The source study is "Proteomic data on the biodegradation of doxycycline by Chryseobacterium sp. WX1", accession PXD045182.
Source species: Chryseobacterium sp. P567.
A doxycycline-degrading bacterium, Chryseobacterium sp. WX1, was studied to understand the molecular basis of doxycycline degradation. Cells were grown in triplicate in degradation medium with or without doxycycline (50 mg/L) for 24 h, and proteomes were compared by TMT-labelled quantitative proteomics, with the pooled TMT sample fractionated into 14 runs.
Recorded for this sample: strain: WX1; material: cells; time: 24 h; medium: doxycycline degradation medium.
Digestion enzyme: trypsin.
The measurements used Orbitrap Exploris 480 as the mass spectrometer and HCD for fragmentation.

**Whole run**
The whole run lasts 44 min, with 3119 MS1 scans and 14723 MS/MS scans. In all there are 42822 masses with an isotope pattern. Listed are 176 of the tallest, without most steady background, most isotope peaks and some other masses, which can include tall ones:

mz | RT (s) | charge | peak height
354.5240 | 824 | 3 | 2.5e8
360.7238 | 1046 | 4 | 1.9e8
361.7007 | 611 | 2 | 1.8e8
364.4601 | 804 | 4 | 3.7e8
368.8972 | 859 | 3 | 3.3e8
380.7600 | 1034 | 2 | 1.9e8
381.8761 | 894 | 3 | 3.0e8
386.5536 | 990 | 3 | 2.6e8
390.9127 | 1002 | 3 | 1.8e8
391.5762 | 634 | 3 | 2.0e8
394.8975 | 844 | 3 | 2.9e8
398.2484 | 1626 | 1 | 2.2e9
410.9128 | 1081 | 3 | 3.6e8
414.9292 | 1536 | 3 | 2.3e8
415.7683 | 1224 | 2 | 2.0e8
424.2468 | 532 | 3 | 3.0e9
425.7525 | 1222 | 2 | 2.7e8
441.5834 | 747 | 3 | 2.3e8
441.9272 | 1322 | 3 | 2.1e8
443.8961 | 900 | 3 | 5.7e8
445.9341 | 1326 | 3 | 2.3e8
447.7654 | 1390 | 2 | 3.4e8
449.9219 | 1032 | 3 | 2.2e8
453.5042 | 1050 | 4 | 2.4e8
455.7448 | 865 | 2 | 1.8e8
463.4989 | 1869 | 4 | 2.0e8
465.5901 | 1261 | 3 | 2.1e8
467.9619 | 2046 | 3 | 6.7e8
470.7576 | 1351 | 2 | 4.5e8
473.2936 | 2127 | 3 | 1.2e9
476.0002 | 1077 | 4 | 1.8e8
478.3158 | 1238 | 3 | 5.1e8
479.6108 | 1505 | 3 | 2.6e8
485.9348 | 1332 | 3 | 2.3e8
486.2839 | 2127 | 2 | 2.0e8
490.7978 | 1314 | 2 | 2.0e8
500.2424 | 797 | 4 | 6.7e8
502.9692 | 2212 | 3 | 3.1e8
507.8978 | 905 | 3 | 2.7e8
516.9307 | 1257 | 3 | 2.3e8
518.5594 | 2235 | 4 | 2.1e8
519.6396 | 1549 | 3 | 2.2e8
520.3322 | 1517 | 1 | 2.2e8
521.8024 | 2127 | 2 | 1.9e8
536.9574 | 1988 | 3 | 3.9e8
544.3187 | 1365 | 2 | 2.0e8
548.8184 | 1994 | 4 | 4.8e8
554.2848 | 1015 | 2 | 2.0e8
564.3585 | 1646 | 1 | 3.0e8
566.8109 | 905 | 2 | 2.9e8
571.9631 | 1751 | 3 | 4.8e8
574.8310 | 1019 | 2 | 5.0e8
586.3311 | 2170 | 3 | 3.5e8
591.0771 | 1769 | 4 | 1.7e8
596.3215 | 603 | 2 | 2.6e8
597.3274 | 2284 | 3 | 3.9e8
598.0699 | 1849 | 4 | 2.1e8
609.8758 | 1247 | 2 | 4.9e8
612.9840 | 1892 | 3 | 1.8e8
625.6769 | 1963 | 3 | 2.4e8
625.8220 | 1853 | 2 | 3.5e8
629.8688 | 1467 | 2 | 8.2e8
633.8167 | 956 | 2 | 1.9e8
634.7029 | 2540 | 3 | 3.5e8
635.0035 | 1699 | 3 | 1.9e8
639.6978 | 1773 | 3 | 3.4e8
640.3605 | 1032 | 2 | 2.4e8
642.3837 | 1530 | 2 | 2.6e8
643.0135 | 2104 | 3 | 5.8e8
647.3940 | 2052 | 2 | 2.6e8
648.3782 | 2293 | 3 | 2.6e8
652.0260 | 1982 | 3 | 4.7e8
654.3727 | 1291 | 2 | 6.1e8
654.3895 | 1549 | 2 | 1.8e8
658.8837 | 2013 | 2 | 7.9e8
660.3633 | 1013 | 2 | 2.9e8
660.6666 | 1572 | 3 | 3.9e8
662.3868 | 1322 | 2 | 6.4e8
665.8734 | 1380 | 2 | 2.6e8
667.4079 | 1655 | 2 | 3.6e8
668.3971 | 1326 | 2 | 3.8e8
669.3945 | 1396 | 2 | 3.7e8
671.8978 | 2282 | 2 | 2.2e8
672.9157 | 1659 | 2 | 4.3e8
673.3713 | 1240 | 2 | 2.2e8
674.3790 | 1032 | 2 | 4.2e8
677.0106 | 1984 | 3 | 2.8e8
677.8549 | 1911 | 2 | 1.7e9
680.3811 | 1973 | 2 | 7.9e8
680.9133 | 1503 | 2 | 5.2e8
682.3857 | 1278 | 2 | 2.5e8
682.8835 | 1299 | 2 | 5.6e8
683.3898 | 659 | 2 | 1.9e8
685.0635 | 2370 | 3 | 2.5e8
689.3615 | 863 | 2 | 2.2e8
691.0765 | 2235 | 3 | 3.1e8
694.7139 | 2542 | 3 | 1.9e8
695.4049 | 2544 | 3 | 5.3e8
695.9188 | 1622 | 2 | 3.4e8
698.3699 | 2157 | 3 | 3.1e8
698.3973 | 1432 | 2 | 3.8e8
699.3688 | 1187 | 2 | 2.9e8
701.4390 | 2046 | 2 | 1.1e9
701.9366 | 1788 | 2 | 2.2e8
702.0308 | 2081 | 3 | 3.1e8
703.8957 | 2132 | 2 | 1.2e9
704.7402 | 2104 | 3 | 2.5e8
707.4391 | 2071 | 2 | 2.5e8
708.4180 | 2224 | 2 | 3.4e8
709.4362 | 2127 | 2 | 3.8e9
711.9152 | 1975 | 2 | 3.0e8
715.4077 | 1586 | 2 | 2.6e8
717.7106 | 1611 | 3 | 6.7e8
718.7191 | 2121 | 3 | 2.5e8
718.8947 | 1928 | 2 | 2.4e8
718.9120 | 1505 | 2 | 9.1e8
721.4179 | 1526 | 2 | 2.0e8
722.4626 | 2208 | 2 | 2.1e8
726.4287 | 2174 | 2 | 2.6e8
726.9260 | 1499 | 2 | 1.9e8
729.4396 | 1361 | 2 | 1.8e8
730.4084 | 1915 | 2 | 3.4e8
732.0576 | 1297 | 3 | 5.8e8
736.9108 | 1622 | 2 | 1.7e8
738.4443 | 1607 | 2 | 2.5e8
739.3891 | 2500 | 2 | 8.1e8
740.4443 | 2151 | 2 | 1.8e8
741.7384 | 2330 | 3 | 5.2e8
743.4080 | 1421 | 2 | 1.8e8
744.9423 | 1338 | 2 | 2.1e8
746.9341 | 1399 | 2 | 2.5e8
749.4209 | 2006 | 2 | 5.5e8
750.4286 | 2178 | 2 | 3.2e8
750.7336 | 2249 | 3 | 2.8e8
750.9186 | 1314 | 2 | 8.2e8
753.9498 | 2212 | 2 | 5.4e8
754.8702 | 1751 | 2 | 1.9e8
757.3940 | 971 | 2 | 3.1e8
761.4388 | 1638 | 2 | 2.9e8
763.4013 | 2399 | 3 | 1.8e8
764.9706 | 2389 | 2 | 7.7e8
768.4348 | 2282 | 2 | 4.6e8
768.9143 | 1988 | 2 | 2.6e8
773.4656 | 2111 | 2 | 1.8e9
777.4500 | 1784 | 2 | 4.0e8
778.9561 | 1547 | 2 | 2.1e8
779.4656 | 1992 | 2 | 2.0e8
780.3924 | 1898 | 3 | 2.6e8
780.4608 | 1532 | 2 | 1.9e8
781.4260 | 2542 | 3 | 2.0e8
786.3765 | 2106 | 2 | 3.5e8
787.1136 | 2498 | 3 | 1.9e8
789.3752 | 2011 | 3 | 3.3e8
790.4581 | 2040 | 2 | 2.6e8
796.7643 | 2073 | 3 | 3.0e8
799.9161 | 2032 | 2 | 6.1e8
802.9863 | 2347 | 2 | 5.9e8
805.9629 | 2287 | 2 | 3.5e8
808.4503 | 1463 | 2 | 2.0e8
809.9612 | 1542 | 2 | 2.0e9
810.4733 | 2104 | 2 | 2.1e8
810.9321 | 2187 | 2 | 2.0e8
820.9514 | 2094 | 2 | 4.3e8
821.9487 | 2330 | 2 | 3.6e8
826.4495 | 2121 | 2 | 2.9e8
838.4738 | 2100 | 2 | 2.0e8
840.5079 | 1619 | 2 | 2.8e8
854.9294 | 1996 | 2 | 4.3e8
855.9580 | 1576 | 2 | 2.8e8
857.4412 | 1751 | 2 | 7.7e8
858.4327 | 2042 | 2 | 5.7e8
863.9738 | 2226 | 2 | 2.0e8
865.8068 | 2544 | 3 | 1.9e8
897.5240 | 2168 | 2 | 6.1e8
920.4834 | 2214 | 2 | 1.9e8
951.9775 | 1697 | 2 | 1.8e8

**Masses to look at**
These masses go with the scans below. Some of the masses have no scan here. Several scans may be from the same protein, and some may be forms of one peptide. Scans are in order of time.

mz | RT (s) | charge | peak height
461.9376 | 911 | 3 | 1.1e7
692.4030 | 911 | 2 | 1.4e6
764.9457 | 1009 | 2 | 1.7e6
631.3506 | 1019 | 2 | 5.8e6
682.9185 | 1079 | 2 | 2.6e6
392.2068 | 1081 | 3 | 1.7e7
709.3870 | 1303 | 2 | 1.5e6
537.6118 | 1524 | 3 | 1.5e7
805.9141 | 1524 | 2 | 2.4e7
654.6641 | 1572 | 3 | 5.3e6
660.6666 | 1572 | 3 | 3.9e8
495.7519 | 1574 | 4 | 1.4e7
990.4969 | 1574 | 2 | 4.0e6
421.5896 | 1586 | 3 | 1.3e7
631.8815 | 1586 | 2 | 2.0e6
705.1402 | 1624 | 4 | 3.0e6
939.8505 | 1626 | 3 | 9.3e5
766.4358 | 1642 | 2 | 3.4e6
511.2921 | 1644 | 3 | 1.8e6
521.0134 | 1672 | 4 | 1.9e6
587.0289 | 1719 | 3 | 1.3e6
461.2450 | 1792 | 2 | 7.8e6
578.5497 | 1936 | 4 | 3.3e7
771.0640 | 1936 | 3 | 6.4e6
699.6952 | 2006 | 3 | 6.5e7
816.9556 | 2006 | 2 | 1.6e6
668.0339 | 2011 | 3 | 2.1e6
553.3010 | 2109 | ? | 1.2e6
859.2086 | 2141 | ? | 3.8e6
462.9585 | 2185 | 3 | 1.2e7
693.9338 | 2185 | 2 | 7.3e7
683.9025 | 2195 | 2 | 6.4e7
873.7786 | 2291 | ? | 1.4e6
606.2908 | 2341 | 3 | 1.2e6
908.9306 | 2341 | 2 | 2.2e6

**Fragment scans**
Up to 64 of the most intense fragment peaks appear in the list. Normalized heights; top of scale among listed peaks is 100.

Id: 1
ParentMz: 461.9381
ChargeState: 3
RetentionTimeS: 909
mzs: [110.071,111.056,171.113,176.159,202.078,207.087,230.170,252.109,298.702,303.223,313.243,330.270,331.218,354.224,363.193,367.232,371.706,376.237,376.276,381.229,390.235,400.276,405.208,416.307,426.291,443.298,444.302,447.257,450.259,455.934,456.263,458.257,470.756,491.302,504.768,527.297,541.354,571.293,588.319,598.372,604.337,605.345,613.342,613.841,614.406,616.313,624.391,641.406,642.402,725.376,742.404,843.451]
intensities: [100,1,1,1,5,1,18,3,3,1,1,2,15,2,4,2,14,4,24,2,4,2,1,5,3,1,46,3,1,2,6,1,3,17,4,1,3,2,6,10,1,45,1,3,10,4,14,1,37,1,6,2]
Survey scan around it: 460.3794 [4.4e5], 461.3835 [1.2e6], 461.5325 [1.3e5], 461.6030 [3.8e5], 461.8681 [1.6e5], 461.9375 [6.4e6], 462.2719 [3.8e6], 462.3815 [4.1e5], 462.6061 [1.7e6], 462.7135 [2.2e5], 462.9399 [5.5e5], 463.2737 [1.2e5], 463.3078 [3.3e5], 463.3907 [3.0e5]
Interpreted peaks: 376.276 y1, 491.302 y2, 605.345 y3, 742.404 y4, 371.706 y4++, 843.451 y5, 470.756 y6++, 527.297 y7++, 331.218 b1, 444.302 b2, 541.354 b3, 642.402 b4, 390.235 b5++, 447.257 b6++, 504.768 b7++, 588.319 y3-NH3, 725.376 y4-NH3, 363.193 y4-NH3++, 426.291 b2-H2O, 624.391 b4-H2O, 381.229 b5-H2O++, 303.223 a1, 416.307 a2, 614.406 a4, 455.934 parent-H2O+++, 456.263 parent-NH3+++, 252.109 int(HN), 110.071 immonium H, 230.170 cleaved tag
Proposed sequence: [+229.1629]-TLPTHNDK[+229.1629] - very strong, 99%
Source protein: Polysaccharide biosynthesis protein (EU348_05115, A0A411DJQ9, Chryseobacterium indologenes)

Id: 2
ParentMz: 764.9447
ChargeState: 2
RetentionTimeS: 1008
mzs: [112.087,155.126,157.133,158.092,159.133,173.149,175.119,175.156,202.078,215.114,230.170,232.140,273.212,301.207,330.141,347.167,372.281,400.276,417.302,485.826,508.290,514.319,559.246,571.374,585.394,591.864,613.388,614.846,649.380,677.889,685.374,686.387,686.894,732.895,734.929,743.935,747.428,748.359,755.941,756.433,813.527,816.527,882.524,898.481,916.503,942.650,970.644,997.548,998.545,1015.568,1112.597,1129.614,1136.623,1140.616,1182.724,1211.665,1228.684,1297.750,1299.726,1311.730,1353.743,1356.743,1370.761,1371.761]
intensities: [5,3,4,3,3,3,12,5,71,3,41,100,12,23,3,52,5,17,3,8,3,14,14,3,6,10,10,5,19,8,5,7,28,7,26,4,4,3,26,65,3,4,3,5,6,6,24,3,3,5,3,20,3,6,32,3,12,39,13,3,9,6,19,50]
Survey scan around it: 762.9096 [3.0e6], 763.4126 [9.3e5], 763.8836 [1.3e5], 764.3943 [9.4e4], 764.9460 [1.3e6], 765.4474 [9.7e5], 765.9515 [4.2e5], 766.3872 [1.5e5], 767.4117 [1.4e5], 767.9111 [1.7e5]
Interpreted peaks: 175.119 y1, 232.140 y2, 347.167 y3, 559.246 y5, 916.503 y6, 1015.568 y7, 508.290 y7++, 1129.614 y8, 1228.684 y9, 614.846 y9++, 301.207 b1, 400.276 b2, 514.319 b3, 613.388 b4, 970.644 b5, 485.826 b5++, 1182.724 b7, 591.864 b7++, 1297.750 b8, 649.380 b8++, 677.889 b9++, 158.092 y1-NH3, 215.114 y2-NH3, 330.141 y3-NH3, 998.545 y7-NH3, 1112.597 y8-NH3, 1211.665 y9-NH3, 273.212 a1, 372.281 a2, 585.394 a4, 942.650 a5, 755.941 parent-H2O++, 756.433 parent-NH3++, 571.374 int(NVK[+229.1629]), 685.374 int(K[+229.1629]PDN[+0.9840]), 112.087 immonium R-NH3, 230.170 cleaved tag
Proposed sequence: [+229.1629]-AVNVK[+229.1629]PDN[+0.9840]GR - very strong, 99%
Source protein: Nicotinamidase (EG352_02880, A0AAD0YTS8, Chryseobacterium indologenes)

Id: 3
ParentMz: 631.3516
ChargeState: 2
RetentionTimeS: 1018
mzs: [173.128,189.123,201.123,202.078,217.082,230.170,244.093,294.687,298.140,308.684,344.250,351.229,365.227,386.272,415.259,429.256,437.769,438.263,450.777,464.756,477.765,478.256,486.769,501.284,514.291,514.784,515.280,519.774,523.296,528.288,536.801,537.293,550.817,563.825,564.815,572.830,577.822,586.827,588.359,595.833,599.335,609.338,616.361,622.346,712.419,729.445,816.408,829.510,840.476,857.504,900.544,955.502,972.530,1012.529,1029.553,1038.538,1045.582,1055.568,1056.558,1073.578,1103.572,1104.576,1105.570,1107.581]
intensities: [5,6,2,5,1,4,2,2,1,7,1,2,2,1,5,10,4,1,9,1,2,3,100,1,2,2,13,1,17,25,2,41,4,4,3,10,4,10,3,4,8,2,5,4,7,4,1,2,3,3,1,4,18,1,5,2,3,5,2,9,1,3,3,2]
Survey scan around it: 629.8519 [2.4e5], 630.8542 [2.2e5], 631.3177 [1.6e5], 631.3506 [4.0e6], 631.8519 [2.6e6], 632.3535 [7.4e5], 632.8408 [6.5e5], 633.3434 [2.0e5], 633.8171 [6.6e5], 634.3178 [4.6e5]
Interpreted peaks: 189.123 y2, 386.272 b1, 616.361 b3, 729.445 b4, 365.227 b4++, 857.504 b5, 429.256 b5++, 972.530 b6, 486.769 b6++, 1073.578 b7, 537.293 b7++, 586.827 b8++, 599.335 b3-NH3, 712.419 b4-NH3, 840.476 b5-NH3, 955.502 b6-NH3, 477.765 b6-H2O++, 478.256 b6-NH3++, 1055.568 b7-H2O, 1056.558 b7-NH3, 528.288 b7-H2O++, 577.822 b8-H2O++, 829.510 a5, 1045.582 a7, 622.346 parent-H2O++, 173.128 int(TV-CO), 201.123 int(TV), 217.082 int(DT), 244.093 int(QD), 230.170 cleaved tag
Proposed sequence: [+229.1629]-RTEIQDTVA - very strong, 99%
Source protein: Acetyl-coenzyme A carboxylase carboxyl transferase subunit beta (accD, A0A411DRY6, Chryseobacterium indologenes)

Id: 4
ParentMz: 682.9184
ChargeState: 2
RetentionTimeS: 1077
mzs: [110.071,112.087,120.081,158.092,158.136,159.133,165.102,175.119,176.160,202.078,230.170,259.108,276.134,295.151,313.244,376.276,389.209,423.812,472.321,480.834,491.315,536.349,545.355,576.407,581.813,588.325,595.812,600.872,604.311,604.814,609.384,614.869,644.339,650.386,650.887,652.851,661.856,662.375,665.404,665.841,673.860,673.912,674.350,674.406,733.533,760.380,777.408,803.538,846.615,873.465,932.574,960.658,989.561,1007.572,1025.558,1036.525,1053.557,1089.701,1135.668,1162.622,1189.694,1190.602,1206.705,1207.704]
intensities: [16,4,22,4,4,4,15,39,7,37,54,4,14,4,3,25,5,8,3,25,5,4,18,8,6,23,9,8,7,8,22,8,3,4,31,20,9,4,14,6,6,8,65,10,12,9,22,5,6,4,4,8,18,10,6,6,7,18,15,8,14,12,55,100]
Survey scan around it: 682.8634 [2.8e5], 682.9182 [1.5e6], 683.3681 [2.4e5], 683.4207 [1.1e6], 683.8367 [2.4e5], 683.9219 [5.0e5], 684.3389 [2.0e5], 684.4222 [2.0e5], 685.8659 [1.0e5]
Interpreted peaks: 376.276 y1, 733.533 y2, 846.615 y3, 960.658 y4, 480.834 y4++, 1089.701 y5, 545.355 y5++, 609.384 y6++, 276.134 b2, 989.561 b6, 472.321 y4-NH3++, 536.349 y5-H2O++, 600.872 y6-NH3++, 259.108 b2-NH3, 673.912 parent-H2O++, 674.406 parent-NH3++, 120.081 immonium F, 230.170 cleaved tag
Proposed sequence: FQENLK[+229.1629]K[+229.1629] - very strong, 99%
Source protein: Large ribosomal subunit protein uL4 (rplD, A0A1Z3W7D2, Chryseobacterium indologenes)

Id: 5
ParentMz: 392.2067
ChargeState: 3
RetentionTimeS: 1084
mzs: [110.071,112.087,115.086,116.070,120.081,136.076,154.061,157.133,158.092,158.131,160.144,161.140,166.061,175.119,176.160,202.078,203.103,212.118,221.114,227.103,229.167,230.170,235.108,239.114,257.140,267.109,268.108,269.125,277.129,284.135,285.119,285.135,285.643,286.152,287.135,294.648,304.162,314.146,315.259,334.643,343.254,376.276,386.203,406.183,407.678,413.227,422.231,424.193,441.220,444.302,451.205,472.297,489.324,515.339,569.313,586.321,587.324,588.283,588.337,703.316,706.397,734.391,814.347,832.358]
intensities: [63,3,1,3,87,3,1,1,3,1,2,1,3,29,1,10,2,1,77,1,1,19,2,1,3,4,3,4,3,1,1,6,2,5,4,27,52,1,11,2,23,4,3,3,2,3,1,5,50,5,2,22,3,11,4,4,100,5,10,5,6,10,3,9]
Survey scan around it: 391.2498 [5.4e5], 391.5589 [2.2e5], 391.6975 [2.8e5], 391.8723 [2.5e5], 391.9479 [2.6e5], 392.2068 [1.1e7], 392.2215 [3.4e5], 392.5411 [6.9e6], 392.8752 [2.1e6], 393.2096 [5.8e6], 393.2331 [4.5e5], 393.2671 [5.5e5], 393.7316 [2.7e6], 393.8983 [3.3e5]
Interpreted peaks: 175.119 y1, 304.162 y2, 441.220 y3, 221.114 y3++, 588.283 y4, 294.648 y4++, 703.316 y5, 235.108 y5+++, 832.358 y6, 343.254 b1, 472.297 b2, 587.324 b3, 734.391 b4, 158.092 y1-NH3, 286.152 y2-H2O, 287.135 y2-NH3, 424.193 y3-NH3, 285.643 y4-H2O++, 814.347 y6-H2O, 407.678 y6-H2O++, 569.313 b3-H2O, 315.259 a1, 444.302 a2, 706.397 a4, 386.203 parent-H2O+++, 239.114 int(HE-CO), 257.140 int(FH-CO), 267.109 int(HE), 285.135 int(FH), 110.071 immonium H, 112.087 immonium R-NH3, 120.081 immonium F, 230.170 cleaved tag
Proposed sequence: [+229.1629]-IEDFHER - very strong, 99%
Source protein: DNA repair protein RadA (radA, A0A1N7LLG1, Chryseobacterium gambrini)

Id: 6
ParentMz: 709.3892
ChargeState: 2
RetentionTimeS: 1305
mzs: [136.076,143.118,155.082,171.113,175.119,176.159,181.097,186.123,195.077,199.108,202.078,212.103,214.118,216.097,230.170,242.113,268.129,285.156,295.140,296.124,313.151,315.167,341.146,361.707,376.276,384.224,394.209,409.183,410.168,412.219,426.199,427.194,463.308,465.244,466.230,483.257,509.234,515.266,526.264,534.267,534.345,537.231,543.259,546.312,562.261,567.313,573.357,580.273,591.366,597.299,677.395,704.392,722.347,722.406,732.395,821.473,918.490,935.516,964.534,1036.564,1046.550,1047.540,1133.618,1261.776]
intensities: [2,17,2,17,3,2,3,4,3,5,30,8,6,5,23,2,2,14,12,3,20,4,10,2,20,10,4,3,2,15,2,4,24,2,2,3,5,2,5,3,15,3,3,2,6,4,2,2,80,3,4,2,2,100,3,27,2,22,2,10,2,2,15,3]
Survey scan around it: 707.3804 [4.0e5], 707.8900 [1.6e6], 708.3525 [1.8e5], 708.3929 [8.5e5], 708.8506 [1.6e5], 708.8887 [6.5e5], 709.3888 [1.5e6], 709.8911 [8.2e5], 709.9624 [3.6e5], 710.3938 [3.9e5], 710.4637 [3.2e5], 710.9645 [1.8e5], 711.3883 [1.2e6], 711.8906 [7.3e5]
Interpreted peaks: 376.276 y1, 463.308 y2, 534.345 y3, 591.366 y4, 722.406 y5, 821.473 y6, 935.516 y7, 1036.564 y8, 1133.618 y9, 567.313 y9++, 171.113 b2, 285.156 b3, 483.257 b5, 597.299 b6, 573.357 y4-H2O, 704.392 y5-H2O, 918.490 y7-NH3, 268.129 b3-NH3, 465.244 b5-H2O, 466.230 b5-NH3, 580.273 b6-NH3, 143.118 a2, 181.097 int(PT-H2O), 186.123 int(VN-CO), 199.108 int(PT), 212.103 int(NP), 214.118 int(VN), 216.097 int(TN), 295.140 int(NPT-H2O), 313.151 int(NPT), 315.167 int(TNV), 412.219 int(VNPT), 427.194 int(NPTN), 543.259 int(PTNVM), 230.170 cleaved tag
Proposed sequence: AVNPTNVMGASK[+229.1629] - very strong, 99%
Source protein: Polysaccharide biosynthesis protein (EU348_05115, A0A411DJQ9, Chryseobacterium indologenes)

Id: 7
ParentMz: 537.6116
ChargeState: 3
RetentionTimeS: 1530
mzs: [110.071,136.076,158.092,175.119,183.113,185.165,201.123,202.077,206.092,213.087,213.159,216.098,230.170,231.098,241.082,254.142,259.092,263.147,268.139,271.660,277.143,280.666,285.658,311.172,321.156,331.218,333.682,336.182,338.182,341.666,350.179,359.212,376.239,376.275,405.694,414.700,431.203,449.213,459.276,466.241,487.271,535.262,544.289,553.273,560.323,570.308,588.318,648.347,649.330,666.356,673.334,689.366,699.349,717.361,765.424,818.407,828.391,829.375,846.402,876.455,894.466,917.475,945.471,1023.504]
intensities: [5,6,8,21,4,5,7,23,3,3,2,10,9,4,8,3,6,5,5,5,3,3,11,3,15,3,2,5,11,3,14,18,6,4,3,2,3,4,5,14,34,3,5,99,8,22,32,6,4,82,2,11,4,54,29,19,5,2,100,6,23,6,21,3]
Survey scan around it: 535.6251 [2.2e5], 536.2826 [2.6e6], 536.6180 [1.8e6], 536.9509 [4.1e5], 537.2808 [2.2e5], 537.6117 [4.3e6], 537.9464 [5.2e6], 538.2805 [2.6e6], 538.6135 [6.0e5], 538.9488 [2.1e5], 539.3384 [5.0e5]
Interpreted peaks: 175.119 y1, 338.182 y2, 466.241 y3, 553.273 y4, 277.143 y4++, 666.356 y5, 333.682 y5++, 765.424 y6, 894.466 y7, 1023.504 y8, 359.212 b1, 487.271 b2, 588.318 b3, 717.361 b4, 846.402 b5, 945.471 b6, 158.092 y1-NH3, 321.156 y2-NH3, 449.213 y3-NH3, 535.262 y4-H2O, 648.347 y5-H2O, 649.330 y5-NH3, 876.455 y7-H2O, 570.308 b3-H2O, 699.349 b4-H2O, 828.391 b5-H2O, 829.375 b5-NH3, 331.218 a1, 459.276 a2, 560.323 a3, 689.366 a4, 818.407 a5, 917.475 a6, 183.113 int(LS-H2O), 185.165 int(VL-CO), 201.123 int(LS), 213.087 int(TE-H2O), 213.159 int(VL), 216.098 int(SQ), 231.098 int(TE), 241.082 int(EE-H2O), 259.092 int(EE), 136.076 immonium Y, 230.170 cleaved tag
Proposed sequence: [+229.1629]-EQTEEVLSQYR - very strong, 99%
Source protein: Alpha/beta hydrolase (EU348_01285, A0A411DHV4, Chryseobacterium indologenes)

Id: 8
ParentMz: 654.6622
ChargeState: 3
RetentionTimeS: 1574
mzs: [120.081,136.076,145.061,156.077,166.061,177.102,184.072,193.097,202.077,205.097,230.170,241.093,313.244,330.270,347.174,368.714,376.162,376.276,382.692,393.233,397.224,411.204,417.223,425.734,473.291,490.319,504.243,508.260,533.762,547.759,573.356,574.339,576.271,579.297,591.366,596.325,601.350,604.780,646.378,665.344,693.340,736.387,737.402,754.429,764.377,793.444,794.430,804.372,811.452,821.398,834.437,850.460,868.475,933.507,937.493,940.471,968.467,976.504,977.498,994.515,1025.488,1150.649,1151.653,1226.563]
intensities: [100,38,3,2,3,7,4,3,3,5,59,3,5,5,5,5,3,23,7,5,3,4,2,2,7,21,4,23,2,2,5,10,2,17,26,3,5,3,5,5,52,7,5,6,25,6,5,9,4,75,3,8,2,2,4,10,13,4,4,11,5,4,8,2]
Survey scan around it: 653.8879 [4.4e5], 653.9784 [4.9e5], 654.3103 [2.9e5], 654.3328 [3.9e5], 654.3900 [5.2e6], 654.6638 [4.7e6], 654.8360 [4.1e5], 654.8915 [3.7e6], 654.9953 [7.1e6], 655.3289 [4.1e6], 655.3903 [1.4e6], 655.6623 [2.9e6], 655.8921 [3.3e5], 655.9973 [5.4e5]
Interpreted peaks: nothing assigned
Proposed sequence: no confident match

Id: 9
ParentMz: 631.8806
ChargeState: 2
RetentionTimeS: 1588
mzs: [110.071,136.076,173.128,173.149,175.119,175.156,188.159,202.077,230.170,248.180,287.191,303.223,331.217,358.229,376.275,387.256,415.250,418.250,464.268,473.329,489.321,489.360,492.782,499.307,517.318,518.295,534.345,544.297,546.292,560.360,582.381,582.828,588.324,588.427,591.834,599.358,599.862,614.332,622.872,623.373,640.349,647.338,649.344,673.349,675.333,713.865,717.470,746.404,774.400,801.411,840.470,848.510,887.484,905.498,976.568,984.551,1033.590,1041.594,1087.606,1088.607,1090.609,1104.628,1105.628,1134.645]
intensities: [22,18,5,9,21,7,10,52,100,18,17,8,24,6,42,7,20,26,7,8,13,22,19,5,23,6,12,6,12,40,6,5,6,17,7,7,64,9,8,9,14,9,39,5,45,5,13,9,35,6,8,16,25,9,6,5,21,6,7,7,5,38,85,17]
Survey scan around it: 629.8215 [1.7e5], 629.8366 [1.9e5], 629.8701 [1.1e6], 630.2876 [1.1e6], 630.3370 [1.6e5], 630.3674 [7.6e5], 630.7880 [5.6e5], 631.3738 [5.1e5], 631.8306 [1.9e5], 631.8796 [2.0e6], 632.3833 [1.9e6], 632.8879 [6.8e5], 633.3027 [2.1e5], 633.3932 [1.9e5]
Interpreted peaks: 376.275 y1, 489.360 y2, 588.427 y3, 717.470 y4, 848.510 y5, 976.568 y6, 287.191 b1, 415.250 b2, 546.292 b3, 675.333 b4, 774.400 b5, 887.484 b6, 387.256 a2, 518.295 a3, 647.338 a4, 746.404 a5, 622.872 parent-H2O++, 623.373 parent-NH3++, 230.170 cleaved tag
Proposed sequence: [+229.1629]-GQMEVLK[+229.1629] - very strong, 99%
Source protein: GDP-perosamine synthase (EU348_05020, A0A411DJP1, Chryseobacterium indologenes)

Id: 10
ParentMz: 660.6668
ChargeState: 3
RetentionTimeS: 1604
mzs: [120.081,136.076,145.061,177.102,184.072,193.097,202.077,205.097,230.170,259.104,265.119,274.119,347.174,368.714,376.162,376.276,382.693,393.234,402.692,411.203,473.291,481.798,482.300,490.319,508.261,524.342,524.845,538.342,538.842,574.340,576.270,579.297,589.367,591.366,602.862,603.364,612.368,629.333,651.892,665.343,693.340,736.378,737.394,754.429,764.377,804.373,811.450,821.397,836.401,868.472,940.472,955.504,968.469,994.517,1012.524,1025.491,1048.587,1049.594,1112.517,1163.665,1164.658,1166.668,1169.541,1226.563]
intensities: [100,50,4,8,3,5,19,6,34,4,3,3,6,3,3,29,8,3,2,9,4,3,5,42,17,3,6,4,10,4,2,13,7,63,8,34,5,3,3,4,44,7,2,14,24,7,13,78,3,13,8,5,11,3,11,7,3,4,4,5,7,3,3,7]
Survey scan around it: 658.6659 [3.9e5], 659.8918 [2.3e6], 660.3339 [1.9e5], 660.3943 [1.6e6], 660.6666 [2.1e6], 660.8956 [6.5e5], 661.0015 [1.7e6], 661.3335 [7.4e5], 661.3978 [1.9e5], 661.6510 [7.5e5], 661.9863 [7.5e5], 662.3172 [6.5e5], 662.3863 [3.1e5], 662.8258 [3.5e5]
Interpreted peaks: 376.276 y1, 490.319 y2, 591.366 y3, 754.429 y4, 811.450 y5, 868.472 y6, 955.504 y7, 1012.524 y8, 393.234 b1, 508.261 b2, 579.297 b3, 693.340 b4, 764.377 b5, 821.397 b6, 968.469 b7, 1025.491 b8, 1112.517 b9, 1169.541 b10, 1226.563 b11, 473.291 y2-NH3, 574.340 y3-NH3, 368.714 y4-H2O++, 994.517 y8-H2O, 804.373 b6-NH3, 665.343 a4, 736.378 a5, 940.472 a7, 145.061 int(GS), 177.102 int(GF-CO), 205.097 int(GF), 259.104 int(GSGG), 265.119 int(YT), 120.081 immonium F, 136.076 immonium Y, 230.170 cleaved tag
Proposed sequence: [+229.1629]-YDANAGFGSGGYTNK[+229.1629] - very strong, 99%
Source protein: Uncharacterized protein (EG352_11610, A0A1Z3W4I5, Chryseobacterium indologenes)

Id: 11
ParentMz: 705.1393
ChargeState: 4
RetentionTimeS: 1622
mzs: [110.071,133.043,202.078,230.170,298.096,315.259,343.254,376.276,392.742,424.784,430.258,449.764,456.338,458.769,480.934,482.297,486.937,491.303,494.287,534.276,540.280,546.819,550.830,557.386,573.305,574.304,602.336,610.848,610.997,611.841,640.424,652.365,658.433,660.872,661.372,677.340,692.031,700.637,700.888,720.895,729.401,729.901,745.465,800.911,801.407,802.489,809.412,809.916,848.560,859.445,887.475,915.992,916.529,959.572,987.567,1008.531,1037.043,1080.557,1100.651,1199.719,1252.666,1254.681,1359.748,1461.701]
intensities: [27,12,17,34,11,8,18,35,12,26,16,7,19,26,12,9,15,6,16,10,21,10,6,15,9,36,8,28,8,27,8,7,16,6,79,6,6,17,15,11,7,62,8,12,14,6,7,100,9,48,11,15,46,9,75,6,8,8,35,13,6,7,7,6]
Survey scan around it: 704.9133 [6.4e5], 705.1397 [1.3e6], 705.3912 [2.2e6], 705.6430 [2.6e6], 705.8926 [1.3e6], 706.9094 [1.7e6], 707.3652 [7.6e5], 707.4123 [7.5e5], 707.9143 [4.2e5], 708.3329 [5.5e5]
Interpreted peaks: 376.276 y1, 491.303 y2, 848.560 y3, 424.784 y3++, 482.297 y4++, 546.819 y5++, 610.848 y6++, 661.372 y7++, 729.901 y8++, 486.937 y8+++, 809.916 y9++, 540.280 y9+++, 859.445 y10++, 573.305 y10+++, 915.992 y11++, 610.997 y11+++, 1008.531 y14++, 1037.043 y15++, 1080.557 y16++, 343.254 b1, 456.338 b2, 557.386 b3, 658.433 b4, 745.465 b5, 802.489 b6, 916.529 b8, 987.567 b9, 1100.651 b10, 1199.719 b11, 1359.748 b12, 602.336 y6-NH3++, 652.365 y7-H2O++, 720.895 y8-H2O++, 800.911 y9-H2O++, 801.407 y9-NH3++, 640.424 b4-H2O, 315.259 a1, 959.572 a9, 700.637 parent-H2O++++, 700.888 parent-NH3++++, 298.096 int(C[+57.0215]H), 110.071 immonium H, 133.043 immonium C(cam), 230.170 cleaved tag
Proposed sequence: [+229.1629]-IITTSGGGALVC[+57.0215]HTQEDK[+229.1629]DK[+229.1629] - very strong, 99%
Source protein: GDP-perosamine synthase (EU348_05020, A0A411DJP1, Chryseobacterium indologenes)

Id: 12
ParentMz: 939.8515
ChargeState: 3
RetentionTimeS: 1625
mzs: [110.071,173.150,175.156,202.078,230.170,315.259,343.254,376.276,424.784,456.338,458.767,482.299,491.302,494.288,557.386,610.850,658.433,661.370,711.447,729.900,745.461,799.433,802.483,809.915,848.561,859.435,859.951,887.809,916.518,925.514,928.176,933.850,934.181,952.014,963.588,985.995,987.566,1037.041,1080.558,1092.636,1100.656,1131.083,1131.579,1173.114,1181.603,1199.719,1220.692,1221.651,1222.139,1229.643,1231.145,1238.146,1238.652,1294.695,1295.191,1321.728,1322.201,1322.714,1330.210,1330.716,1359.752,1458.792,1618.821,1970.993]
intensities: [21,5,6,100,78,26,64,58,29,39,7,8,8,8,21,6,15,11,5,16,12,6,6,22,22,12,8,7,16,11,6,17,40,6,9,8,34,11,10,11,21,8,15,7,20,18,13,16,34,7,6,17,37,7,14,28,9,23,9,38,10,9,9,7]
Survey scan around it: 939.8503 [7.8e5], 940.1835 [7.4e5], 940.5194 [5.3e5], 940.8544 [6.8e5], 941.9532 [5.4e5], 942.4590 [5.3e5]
The same neutral mass as scan 11, in a different charge state and at about the same time. The peaks in common include scan 11's y3++, y4++, y6++, y7++, y8++, y9++, y15++ and y16++.
Interpreted peaks: 376.276 y1, 491.302 y2, 848.561 y3, 424.784 y3++, 963.588 y4, 482.299 y4++, 1092.636 y5, 1220.692 y6, 610.850 y6++, 1321.728 y7, 661.370 y7++, 1458.792 y8, 729.900 y8++, 1618.821 y9, 809.915 y9++, 1037.041 y15++, 1080.558 y16++, 1131.083 y17++, 1181.603 y18++, 1238.146 y19++, 343.254 b1, 456.338 b2, 557.386 b3, 658.433 b4, 745.461 b5, 802.483 b6, 987.566 b9, 1100.656 b10, 1199.719 b11, 1359.752 b12, 799.433 b14++, 1221.651 b19++, 1229.643 y19-NH3++, 315.259 a1, 933.850 parent-H2O+++, 934.181 parent-NH3+++, 110.071 immonium H, 230.170 cleaved tag, 1131.579 y17++ 13C, 1238.652 y19++ 13C
Proposed sequence: [+229.1629]-IITTSGGGALVC[+57.0215]HTQEDK[+229.1629]DK[+229.1629] - very strong, 99%
Source protein: GDP-perosamine synthase (EU348_05020, A0A411DJP1, Chryseobacterium indologenes)

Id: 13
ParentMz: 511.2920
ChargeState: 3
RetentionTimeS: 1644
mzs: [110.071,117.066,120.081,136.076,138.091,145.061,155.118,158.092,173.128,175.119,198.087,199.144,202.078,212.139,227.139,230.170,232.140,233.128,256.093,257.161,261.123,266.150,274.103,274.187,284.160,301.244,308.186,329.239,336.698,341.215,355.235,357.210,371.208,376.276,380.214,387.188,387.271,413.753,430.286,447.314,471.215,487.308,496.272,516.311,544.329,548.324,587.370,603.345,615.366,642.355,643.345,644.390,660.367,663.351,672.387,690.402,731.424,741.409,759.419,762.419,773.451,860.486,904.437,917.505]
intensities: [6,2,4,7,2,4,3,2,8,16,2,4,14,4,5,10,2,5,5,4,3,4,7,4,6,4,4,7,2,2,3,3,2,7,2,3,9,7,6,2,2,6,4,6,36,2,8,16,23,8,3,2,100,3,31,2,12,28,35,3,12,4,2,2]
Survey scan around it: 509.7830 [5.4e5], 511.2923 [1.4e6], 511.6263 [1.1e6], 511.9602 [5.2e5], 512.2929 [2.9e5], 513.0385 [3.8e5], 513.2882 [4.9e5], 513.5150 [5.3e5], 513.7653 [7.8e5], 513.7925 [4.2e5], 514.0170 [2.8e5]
Interpreted peaks: 175.119 y1, 274.187 y2, 387.271 y3, 516.311 y4, 603.345 y5, 660.367 y6, 773.451 y7, 860.486 y8, 917.505 y9, 329.239 b1, 430.286 b2, 487.308 b3, 544.329 b4, 615.366 b5, 672.387 b6, 759.419 b7, 158.092 y1-NH3, 257.161 y2-NH3, 642.355 y6-H2O, 643.345 y6-NH3, 741.409 b7-H2O, 301.244 a1, 587.370 a5, 644.390 a6, 731.424 a7, 117.066 int(GS-CO), 145.061 int(GS), 256.093 int(GSE-H2O), 274.103 int(GSE), 387.188 int(IGSE), 230.170 cleaved tag
Proposed sequence: [+229.1629]-VTGGAGSIGSEIVR - very strong, 99%
Source protein: Polysaccharide biosynthesis protein (EU348_05115, A0A411DJQ9, Chryseobacterium indologenes)

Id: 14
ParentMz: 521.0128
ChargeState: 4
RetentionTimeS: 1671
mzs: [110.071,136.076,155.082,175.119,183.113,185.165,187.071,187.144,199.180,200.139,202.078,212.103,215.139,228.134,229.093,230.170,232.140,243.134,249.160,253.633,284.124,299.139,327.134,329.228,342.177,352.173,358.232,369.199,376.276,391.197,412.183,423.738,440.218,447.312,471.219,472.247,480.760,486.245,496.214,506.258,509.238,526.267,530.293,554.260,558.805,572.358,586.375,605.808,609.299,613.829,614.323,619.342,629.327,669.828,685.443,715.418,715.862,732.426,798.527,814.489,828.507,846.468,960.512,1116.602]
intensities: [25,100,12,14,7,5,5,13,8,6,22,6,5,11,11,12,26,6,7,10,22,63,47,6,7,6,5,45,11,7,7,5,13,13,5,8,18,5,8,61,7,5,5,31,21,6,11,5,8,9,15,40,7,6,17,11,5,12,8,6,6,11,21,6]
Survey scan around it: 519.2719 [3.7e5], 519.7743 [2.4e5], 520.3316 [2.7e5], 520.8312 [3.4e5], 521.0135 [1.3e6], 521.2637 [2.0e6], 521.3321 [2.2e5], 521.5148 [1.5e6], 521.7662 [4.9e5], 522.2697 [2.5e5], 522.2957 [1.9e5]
Interpreted peaks: 175.119 y1, 232.140 y2, 369.199 y3, 506.258 y4, 253.633 y4++, 619.342 y5, 732.426 y6, 846.468 y7, 423.738 y7++, 960.512 y8, 480.760 y8++, 530.293 y9++, 1116.602 y10, 558.805 y10++, 715.862 y13++, 327.134 b2, 440.218 b3, 554.260 b4, 352.173 y3-NH3, 472.247 y8-NH3++, 614.323 y11-NH3++, 299.139 a2, 526.267 a4, 155.082 int(PG), 187.071 int(GE), 200.139 int(LN-CO), 212.103 int(NP), 228.134 int(LN), 229.093 int(NN), 284.124 int(PGE), 342.177 int(NNL), 391.197 int(YLN), 412.183 int(PGEQ), 110.071 immonium H, 136.076 immonium Y
Proposed sequence: YYLNPGEQGVNNLLHHGR - very strong, 99%
Source protein: Uncharacterized protein (EG352_11610, A0A1Z3W4I5, Chryseobacterium indologenes)

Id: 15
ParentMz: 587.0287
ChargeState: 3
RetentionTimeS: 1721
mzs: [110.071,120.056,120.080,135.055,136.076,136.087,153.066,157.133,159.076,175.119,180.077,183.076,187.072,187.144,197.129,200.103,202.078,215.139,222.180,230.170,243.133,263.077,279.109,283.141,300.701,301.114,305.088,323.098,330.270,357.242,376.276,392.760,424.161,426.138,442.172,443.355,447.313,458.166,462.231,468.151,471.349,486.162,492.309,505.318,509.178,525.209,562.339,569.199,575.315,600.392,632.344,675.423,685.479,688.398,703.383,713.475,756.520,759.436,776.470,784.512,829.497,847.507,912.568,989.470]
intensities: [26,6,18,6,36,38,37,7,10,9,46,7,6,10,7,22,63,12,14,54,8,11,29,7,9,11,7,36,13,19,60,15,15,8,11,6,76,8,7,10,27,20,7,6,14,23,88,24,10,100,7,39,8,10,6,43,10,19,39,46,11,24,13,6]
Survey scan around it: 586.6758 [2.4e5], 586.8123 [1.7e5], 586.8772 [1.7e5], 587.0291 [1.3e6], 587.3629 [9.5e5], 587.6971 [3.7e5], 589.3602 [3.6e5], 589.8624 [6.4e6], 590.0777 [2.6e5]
Interpreted peaks: 376.276 y1, 447.313 y2, 562.339 y3, 675.423 y4, 776.470 y5, 847.507 y6, 471.349 b2, 600.392 b3, 300.701 b3++, 713.475 b4, 357.242 b4++, 784.512 b5, 392.760 b5++, 912.568 b6, 492.309 b7++, 829.497 y6-H2O, 330.270 a1, 443.355 a2, 685.479 a4, 756.520 a5, 159.076 int(DA-CO), 187.072 int(DA), 187.144 int(TL-CO), 197.129 int(TL-H2O), 200.103 int(AQ), 215.139 int(TL), 243.133 int(IE), 230.170 cleaved tag
Proposed sequence: K[+229.1629]IELAQATLDAK[+229.1629] - strong, 85% or [+229.1629]-KIELAQATLDAK[+229.1629] - very weak, 15%
Too few site-determining ions to place the modification firmly.
Source protein: TolC family protein (EU348_02915, A0A411DII2, Chryseobacterium indologenes)

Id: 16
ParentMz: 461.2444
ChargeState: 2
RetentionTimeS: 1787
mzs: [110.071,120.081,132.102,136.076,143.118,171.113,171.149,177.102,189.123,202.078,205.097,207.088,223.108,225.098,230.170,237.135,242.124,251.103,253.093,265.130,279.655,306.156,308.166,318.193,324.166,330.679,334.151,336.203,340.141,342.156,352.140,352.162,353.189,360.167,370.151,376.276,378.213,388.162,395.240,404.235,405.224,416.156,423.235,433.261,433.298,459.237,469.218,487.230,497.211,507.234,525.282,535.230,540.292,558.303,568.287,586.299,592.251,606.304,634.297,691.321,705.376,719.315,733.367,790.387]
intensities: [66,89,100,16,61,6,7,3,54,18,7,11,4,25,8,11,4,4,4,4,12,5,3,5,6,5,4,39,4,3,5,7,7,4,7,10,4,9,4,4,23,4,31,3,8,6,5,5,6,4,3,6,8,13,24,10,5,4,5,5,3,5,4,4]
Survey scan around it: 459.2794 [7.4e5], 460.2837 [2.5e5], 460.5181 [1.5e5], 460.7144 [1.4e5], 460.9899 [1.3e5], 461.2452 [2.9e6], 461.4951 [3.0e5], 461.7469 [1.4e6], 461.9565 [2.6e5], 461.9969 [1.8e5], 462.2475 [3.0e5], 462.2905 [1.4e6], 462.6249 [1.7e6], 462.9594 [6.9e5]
Interpreted peaks: 132.102 y1, 189.123 y2, 336.203 b3, 423.235 b4, 586.299 b5, 733.367 b6, 790.387 b7, 171.113 y2-H2O, 318.193 b3-H2O, 405.224 b4-H2O, 568.287 b5-H2O, 171.149 a2, 395.240 a4, 558.303 a5, 705.376 a6, 177.102 int(FG-CO), 205.097 int(FG), 207.088 int(HS-H2O), 223.108 int(SY-CO), 225.098 int(HS), 237.135 int(VH), 251.103 int(SY), 306.156 int(VHS-H2O), 324.166 int(VHS), 370.151 int(HSY-H2O), 388.162 int(HSY), 487.230 int(VHSY), 535.230 int(HSYF), 110.071 immonium H, 120.081 immonium F, 136.076 immonium Y
Proposed sequence: VVHSYFGL - strong, 95%
Source protein: GDP-perosamine synthase (EU348_05020, A0A411DJP1, Chryseobacterium indologenes)

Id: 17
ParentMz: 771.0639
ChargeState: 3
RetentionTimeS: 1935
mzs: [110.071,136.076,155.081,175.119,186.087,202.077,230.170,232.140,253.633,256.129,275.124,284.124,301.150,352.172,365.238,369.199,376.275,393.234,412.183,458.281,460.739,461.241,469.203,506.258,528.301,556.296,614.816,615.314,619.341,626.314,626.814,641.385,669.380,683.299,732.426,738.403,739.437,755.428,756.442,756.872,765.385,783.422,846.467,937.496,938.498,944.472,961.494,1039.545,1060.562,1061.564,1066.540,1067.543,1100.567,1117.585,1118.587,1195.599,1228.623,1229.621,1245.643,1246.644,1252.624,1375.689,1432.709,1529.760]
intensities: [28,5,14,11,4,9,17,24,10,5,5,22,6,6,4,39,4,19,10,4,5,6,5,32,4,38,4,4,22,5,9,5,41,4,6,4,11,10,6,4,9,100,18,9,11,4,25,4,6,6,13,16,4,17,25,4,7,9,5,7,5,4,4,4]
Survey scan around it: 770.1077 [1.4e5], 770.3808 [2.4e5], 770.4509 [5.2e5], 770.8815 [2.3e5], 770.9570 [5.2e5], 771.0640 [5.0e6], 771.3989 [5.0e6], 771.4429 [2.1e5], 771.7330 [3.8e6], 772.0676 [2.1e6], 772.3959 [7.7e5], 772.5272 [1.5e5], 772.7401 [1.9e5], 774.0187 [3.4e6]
Compared with scan 14, the neutral mass is about 230.15 Da heavier. The peaks in common include that scan's y1, y2, y3, y4, y4++, y5, y6 and y7.
Interpreted peaks: 175.119 y1, 232.140 y2, 369.199 y3, 506.258 y4, 253.633 y4++, 619.341 y5, 732.426 y6, 846.467 y7, 961.494 y8, 1060.562 y9, 1117.585 y10, 1245.643 y11, 393.234 b1, 556.296 b2, 669.380 b3, 783.422 b4, 937.496 b6, 1066.540 b7, 352.172 y3-NH3, 944.472 y8-NH3, 1100.567 y10-NH3, 1228.623 y11-NH3, 614.816 y11-NH3++, 365.238 a1, 528.301 a2, 641.385 a3, 755.428 a4, 765.385 parent-NH3+++, 155.081 int(PG), 186.087 int(QG), 275.124 int(HH), 284.124 int(PGE), 412.183 int(PGEQ), 469.203 int(PGEQG), 110.071 immonium H, 136.076 immonium Y, 230.170 cleaved tag, 615.314 y11-NH3++ 13C, 938.498 b6 13C, 1061.564 y9 13C, 1067.543 b7 13C, 1229.621 y11-NH3 13C, 1246.644 y11 13C
Proposed sequence: [+229.1629]-YYLNPGEQGVN[+0.9840]NLLHHGR - strong, 95%
Source protein: Uncharacterized protein (EG352_11610, A0A1Z3W4I5, Chryseobacterium indologenes)

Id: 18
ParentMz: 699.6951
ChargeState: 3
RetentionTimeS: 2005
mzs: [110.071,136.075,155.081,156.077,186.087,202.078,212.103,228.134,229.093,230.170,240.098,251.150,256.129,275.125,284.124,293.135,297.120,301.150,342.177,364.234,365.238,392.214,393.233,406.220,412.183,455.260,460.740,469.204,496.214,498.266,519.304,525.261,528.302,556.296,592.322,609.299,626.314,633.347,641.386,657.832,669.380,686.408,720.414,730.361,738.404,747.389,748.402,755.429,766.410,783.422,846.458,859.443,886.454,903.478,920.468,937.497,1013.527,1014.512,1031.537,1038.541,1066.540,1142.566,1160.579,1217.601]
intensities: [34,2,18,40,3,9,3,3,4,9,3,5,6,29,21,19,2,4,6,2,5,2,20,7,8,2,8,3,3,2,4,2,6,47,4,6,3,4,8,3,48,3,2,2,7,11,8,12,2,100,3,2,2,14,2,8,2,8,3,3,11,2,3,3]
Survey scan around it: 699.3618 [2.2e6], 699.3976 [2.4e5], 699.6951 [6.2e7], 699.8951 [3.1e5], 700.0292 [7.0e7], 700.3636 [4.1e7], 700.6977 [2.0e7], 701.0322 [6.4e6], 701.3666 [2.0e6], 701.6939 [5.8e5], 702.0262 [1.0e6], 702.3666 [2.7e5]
Against scan 17, this peptide measures about 214.11 Da lighter. Shared peaks include that scan's b1, b2, b3, b4, b6 and b7. Moved by the same mass: scan 17's y8 to 747.389 (y6 here), y9 to 846.458 (y7 here), y10 to 903.478 (y8 here), y11 to 1031.537 (y9 here).
Interpreted peaks: 156.077 y1, 293.135 y2, 406.220 y3, 519.304 y4, 633.347 y5, 747.389 y6, 846.458 y7, 903.478 y8, 1031.537 y9, 1160.579 y10, 1217.601 y11, 609.299 y11++, 657.832 y12++, 393.233 b1, 556.296 b2, 669.380 b3, 783.422 b4, 937.497 b6, 1066.540 b7, 275.125 y2-H2O, 730.361 y6-NH3, 886.454 y8-NH3, 1014.512 y9-NH3, 1142.566 y10-H2O, 920.468 b6-NH3, 365.238 a1, 528.302 a2, 641.386 a3, 755.429 a4, 1038.541 a7, 155.081 int(PG), 186.087 int(QG), 212.103 int(NP), 228.134 int(LN), 229.093 int(NN), 251.150 int(LH), 284.124 int(PGE), 342.177 int(NNL), 364.234 int(LLH), 412.183 int(PGEQ), 455.260 int(NNLL), 469.204 int(PGEQG), 110.071 immonium H, 136.075 immonium Y, 230.170 cleaved tag
Proposed sequence: [+229.1629]-YYLNPGEQGVNNLLHH - very strong, 99%
Source protein: Uncharacterized protein (EG352_11610, A0A1Z3W4I5, Chryseobacterium indologenes)

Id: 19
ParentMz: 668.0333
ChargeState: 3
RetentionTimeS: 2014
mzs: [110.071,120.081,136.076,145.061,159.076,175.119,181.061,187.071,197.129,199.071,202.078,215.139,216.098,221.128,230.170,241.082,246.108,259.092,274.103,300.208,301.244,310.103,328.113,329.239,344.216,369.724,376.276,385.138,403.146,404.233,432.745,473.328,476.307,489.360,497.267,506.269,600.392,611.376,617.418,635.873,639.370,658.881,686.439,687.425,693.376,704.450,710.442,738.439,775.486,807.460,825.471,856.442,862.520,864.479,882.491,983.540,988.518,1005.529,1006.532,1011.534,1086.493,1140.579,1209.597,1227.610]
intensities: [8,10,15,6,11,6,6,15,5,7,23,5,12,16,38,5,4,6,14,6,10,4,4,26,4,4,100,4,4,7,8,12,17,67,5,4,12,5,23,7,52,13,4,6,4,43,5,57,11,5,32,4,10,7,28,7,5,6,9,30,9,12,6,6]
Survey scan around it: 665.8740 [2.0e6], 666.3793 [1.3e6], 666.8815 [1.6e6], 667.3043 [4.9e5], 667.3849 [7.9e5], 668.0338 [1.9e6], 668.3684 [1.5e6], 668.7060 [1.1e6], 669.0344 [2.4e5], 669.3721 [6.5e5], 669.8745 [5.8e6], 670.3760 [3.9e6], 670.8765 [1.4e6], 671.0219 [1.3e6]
Interpreted peaks: 376.276 y1, 489.360 y2, 617.418 y3, 704.450 y4, 775.486 y5, 862.520 y6, 329.239 b1, 476.307 b2, 639.370 b3, 738.439 b4, 825.471 b5, 882.491 b6, 1011.534 b7, 1140.579 b8, 1227.610 b9, 600.392 y3-NH3, 686.439 y4-H2O, 687.425 y4-NH3, 344.216 y4-NH3++, 807.460 b5-H2O, 864.479 b6-H2O, 1209.597 b9-H2O, 301.244 a1, 611.376 a3, 710.442 a4, 983.540 a7, 145.061 int(SG), 159.076 int(SA), 187.071 int(GE), 216.098 int(SQ), 241.082 int(EE-H2O), 246.108 int(SAS), 259.092 int(EE), 274.103 int(SGE), 403.146 int(SGEE), 120.081 immonium F, 136.076 immonium Y, 230.170 cleaved tag
Proposed sequence: [+229.1629]-VFYVSGEESASQIK[+229.1629] - very strong, 99%
Source protein: DNA repair protein RadA (radA, A0A1N7LLG1, Chryseobacterium gambrini)

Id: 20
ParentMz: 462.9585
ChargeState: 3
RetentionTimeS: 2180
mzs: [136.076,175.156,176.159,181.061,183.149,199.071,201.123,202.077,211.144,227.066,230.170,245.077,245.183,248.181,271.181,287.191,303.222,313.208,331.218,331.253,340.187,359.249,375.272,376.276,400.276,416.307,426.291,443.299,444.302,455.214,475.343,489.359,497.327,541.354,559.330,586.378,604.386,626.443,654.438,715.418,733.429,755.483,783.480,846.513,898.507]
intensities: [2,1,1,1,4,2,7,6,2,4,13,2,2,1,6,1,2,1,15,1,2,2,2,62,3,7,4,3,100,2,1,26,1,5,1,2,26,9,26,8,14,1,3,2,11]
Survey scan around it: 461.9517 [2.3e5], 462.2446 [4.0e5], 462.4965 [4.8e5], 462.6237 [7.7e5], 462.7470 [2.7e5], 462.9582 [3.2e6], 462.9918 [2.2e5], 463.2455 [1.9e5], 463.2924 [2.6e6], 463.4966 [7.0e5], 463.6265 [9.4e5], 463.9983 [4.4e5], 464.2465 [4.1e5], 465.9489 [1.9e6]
Interpreted peaks: 376.276 y1, 489.359 y2, 245.183 y2++, 604.386 y3, 733.429 y4, 846.513 y5, 331.218 b1, 444.302 b2, 541.354 b3, 654.438 b4, 783.480 b5, 898.507 b6, 359.249 y1-NH3, 586.378 y3-H2O, 715.418 y4-H2O, 426.291 b2-H2O, 303.222 a1, 416.307 a2, 626.443 a4, 755.483 a5, 183.149 int(LP-CO), 211.144 int(LP), 227.066 int(ED-H2O), 245.077 int(ED), 340.187 int(PLE), 455.214 int(PLED), 230.170 cleaved tag
Proposed sequence: [+229.1629]-TLPLEDLK[+229.1629] - very strong, 99%
Source protein: PSP1 C-terminal domain-containing protein (EU348_18185, A0A411DRK4, Chryseobacterium indologenes)

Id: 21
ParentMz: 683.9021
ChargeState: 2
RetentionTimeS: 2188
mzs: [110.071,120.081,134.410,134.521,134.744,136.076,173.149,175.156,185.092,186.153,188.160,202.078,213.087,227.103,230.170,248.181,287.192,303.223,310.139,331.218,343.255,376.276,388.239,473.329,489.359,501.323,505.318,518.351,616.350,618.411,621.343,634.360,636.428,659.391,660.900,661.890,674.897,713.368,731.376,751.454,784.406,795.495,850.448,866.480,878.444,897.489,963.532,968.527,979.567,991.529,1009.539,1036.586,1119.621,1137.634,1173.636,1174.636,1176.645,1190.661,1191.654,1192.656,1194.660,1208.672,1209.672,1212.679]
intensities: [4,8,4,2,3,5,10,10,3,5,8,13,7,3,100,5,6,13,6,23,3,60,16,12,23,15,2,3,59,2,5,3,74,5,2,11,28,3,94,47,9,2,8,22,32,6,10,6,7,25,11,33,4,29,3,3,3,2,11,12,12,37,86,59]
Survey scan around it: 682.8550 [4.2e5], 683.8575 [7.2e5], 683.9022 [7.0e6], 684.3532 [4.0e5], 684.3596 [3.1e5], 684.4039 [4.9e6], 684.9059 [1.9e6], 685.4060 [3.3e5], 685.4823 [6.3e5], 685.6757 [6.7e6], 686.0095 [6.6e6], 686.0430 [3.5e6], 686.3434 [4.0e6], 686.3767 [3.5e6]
Interpreted peaks: 376.276 y1, 489.359 y2, 636.428 y3, 751.454 y4, 866.480 y5, 979.567 y6, 1036.586 y7, 331.218 b1, 388.239 b2, 501.323 b3, 616.350 b4, 731.376 b5, 878.444 b6, 991.529 b7, 713.368 b5-H2O, 303.223 a1, 473.329 a3, 850.448 a6, 963.532 a7, 674.897 parent-H2O++, 120.081 immonium F, 230.170 cleaved tag
Proposed sequence: [+229.1629]-TGLDDFLK[+229.1629] - very strong, 99%
Source protein: Nicotinamidase (EG352_02880, A0AAD0YTS8, Chryseobacterium indologenes)

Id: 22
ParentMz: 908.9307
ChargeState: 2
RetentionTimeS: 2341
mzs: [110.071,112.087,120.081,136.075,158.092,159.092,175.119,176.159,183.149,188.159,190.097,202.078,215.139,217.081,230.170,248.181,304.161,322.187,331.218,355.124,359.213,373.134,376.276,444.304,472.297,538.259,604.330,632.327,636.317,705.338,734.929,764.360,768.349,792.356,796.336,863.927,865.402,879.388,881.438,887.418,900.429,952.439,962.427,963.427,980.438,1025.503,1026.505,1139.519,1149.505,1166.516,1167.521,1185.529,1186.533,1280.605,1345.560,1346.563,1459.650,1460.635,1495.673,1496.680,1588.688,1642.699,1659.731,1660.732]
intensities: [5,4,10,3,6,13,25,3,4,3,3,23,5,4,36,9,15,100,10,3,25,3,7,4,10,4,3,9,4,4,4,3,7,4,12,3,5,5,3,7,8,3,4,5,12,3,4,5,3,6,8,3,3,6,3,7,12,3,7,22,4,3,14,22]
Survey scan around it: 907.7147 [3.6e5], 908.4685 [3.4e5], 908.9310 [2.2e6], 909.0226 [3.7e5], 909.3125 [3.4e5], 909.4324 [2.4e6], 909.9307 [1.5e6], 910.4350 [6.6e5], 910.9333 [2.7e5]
Interpreted peaks: 175.119 y1, 322.187 y2, 538.259 y4, 1025.503 y8, 1185.529 y9, 1345.560 y10, 359.213 b1, 472.297 b2, 632.327 b3, 792.356 b4, 879.388 b5, 980.438 b6, 1166.516 b7, 1495.673 b10, 158.092 y1-NH3, 1167.521 y9-H2O, 962.427 b6-H2O, 331.218 a1, 444.304 a2, 604.330 a3, 764.360 a4, 952.439 a6, 215.139 int(LT), 217.081 int(TD), 112.087 immonium R-NH3, 120.081 immonium F, 159.092 immonium W, 230.170 cleaved tag, 963.427 b6-H2O 13C, 1026.505 y8 13C, 1186.533 y9 13C
Proposed sequence: [+229.1629]-ELC[+57.0215]C[+57.0215]STWLTDFR - very strong, 99%
Source protein: PSP1 C-terminal domain-containing protein (EU348_18185, A0A411DRK4, Chryseobacterium indologenes)

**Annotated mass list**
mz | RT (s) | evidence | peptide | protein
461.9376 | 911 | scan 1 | [+229.1629]-TLPTHNDK[+229.1629] | Polysaccharide biosynthesis protein (A0A411DJQ9)
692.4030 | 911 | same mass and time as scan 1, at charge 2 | [+229.1629]-TLPTHNDK[+229.1629] | Polysaccharide biosynthesis protein (A0A411DJQ9)
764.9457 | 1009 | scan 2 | [+229.1629]-AVNVK[+229.1629]PDN[+0.9840]GR | Nicotinamidase (A0AAD0YTS8)
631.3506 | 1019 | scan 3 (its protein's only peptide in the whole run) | [+229.1629]-RTEIQDTVA | accD (rests on one peptide)
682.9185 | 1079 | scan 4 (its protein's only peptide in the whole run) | FQENLK[+229.1629]K[+229.1629] | rplD (rests on one peptide)
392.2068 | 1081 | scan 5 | [+229.1629]-IEDFHER | radA
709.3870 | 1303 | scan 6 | AVNPTNVMGASK[+229.1629] | Polysaccharide biosynthesis protein (A0A411DJQ9)
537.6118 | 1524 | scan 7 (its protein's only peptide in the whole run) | [+229.1629]-EQTEEVLSQYR | Alpha/beta hydrolase (A0A411DHV4) (rests on one peptide)
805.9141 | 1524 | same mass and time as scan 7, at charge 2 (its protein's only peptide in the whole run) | [+229.1629]-EQTEEVLSQYR | Alpha/beta hydrolase (A0A411DHV4) (rests on one peptide)
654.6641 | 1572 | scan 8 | unknown | -
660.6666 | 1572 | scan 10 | [+229.1629]-YDANAGFGSGGYTNK[+229.1629] | Uncharacterized protein (A0A1Z3W4I5)
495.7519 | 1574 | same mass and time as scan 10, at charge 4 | [+229.1629]-YDANAGFGSGGYTNK[+229.1629] | Uncharacterized protein (A0A1Z3W4I5)
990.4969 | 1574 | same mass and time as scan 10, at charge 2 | [+229.1629]-YDANAGFGSGGYTNK[+229.1629] | Uncharacterized protein (A0A1Z3W4I5)
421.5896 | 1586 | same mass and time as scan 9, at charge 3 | [+229.1629]-GQMEVLK[+229.1629] | GDP-perosamine synthase (A0A411DJP1)
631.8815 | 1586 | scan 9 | [+229.1629]-GQMEVLK[+229.1629] | GDP-perosamine synthase (A0A411DJP1)
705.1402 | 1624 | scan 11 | [+229.1629]-IITTSGGGALVC[+57.0215]HTQEDK[+229.1629]DK[+229.1629] | GDP-perosamine synthase (A0A411DJP1)
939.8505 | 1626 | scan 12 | [+229.1629]-IITTSGGGALVC[+57.0215]HTQEDK[+229.1629]DK[+229.1629] | GDP-perosamine synthase (A0A411DJP1)
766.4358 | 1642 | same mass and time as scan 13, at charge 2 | [+229.1629]-VTGGAGSIGSEIVR | Polysaccharide biosynthesis protein (A0A411DJQ9)
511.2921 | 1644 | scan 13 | [+229.1629]-VTGGAGSIGSEIVR | Polysaccharide biosynthesis protein (A0A411DJQ9)
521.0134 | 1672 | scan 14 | YYLNPGEQGVNNLLHHGR | Uncharacterized protein (A0A1Z3W4I5)
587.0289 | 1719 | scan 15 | K[+229.1629]IELAQATLDAK[+229.1629] (site uncertain) | TolC family protein (A0A411DII2)
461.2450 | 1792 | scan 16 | VVHSYFGL | GDP-perosamine synthase (A0A411DJP1)
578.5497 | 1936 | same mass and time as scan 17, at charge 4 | [+229.1629]-YYLNPGEQGVN[+0.9840]NLLHHGR | Uncharacterized protein (A0A1Z3W4I5)
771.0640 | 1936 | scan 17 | [+229.1629]-YYLNPGEQGVN[+0.9840]NLLHHGR | Uncharacterized protein (A0A1Z3W4I5)
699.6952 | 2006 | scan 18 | [+229.1629]-YYLNPGEQGVNNLLHH | Uncharacterized protein (A0A1Z3W4I5)
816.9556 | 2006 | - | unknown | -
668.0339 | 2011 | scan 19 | [+229.1629]-VFYVSGEESASQIK[+229.1629] | radA
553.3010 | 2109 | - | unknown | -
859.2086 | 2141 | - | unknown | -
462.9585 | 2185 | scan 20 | [+229.1629]-TLPLEDLK[+229.1629] | PSP1 C-terminal domain-containing protein (A0A411DRK4)
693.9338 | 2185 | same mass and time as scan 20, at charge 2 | [+229.1629]-TLPLEDLK[+229.1629] | PSP1 C-terminal domain-containing protein (A0A411DRK4)
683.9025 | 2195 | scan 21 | [+229.1629]-TGLDDFLK[+229.1629] | Nicotinamidase (A0AAD0YTS8)
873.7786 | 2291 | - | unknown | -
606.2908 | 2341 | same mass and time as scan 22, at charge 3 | [+229.1629]-ELC[+57.0215]C[+57.0215]STWLTDFR | PSP1 C-terminal domain-containing protein (A0A411DRK4)
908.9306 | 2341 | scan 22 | [+229.1629]-ELC[+57.0215]C[+57.0215]STWLTDFR | PSP1 C-terminal domain-containing protein (A0A411DRK4)

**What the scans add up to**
- Scans 1, 6 and 13: 3 peptides of Polysaccharide biosynthesis protein (EU348_05115, A0A411DJQ9, Chryseobacterium indologenes). These scans cover residues 308-321, 432-443 and 579-586 of its 642 residues.
- Scans 2 and 21: 2 peptides of Nicotinamidase (EG352_02880, A0AAD0YTS8, Chryseobacterium indologenes). These scans cover residues 129-136 and 177-186 of its 201 residues.
- Scans 5 and 19: 2 peptides of DNA repair protein RadA (radA, A0A1N7LLG1, Chryseobacterium gambrini). These scans cover residues 116-129 and 442-448 of its 450 residues.
- Scans 9, 11, 12 and 16: 3 peptides of GDP-perosamine synthase (EU348_05020, A0A411DJP1, Chryseobacterium indologenes). These scans cover residues 192-211, 247-253 and 371-378 of its 378 residues.
- Scans 10, 14, 17 and 18: 3 peptides of Uncharacterized protein (EG352_11610, A0A1Z3W4I5, Chryseobacterium indologenes). These scans cover residues 93-110 and 158-172 of its 196 residues.
- Scans 20 and 22: 2 peptides of PSP1 C-terminal domain-containing protein (EU348_18185, A0A411DRK4, Chryseobacterium indologenes). These scans cover residues 220-231 and 333-340 of its 464 residues.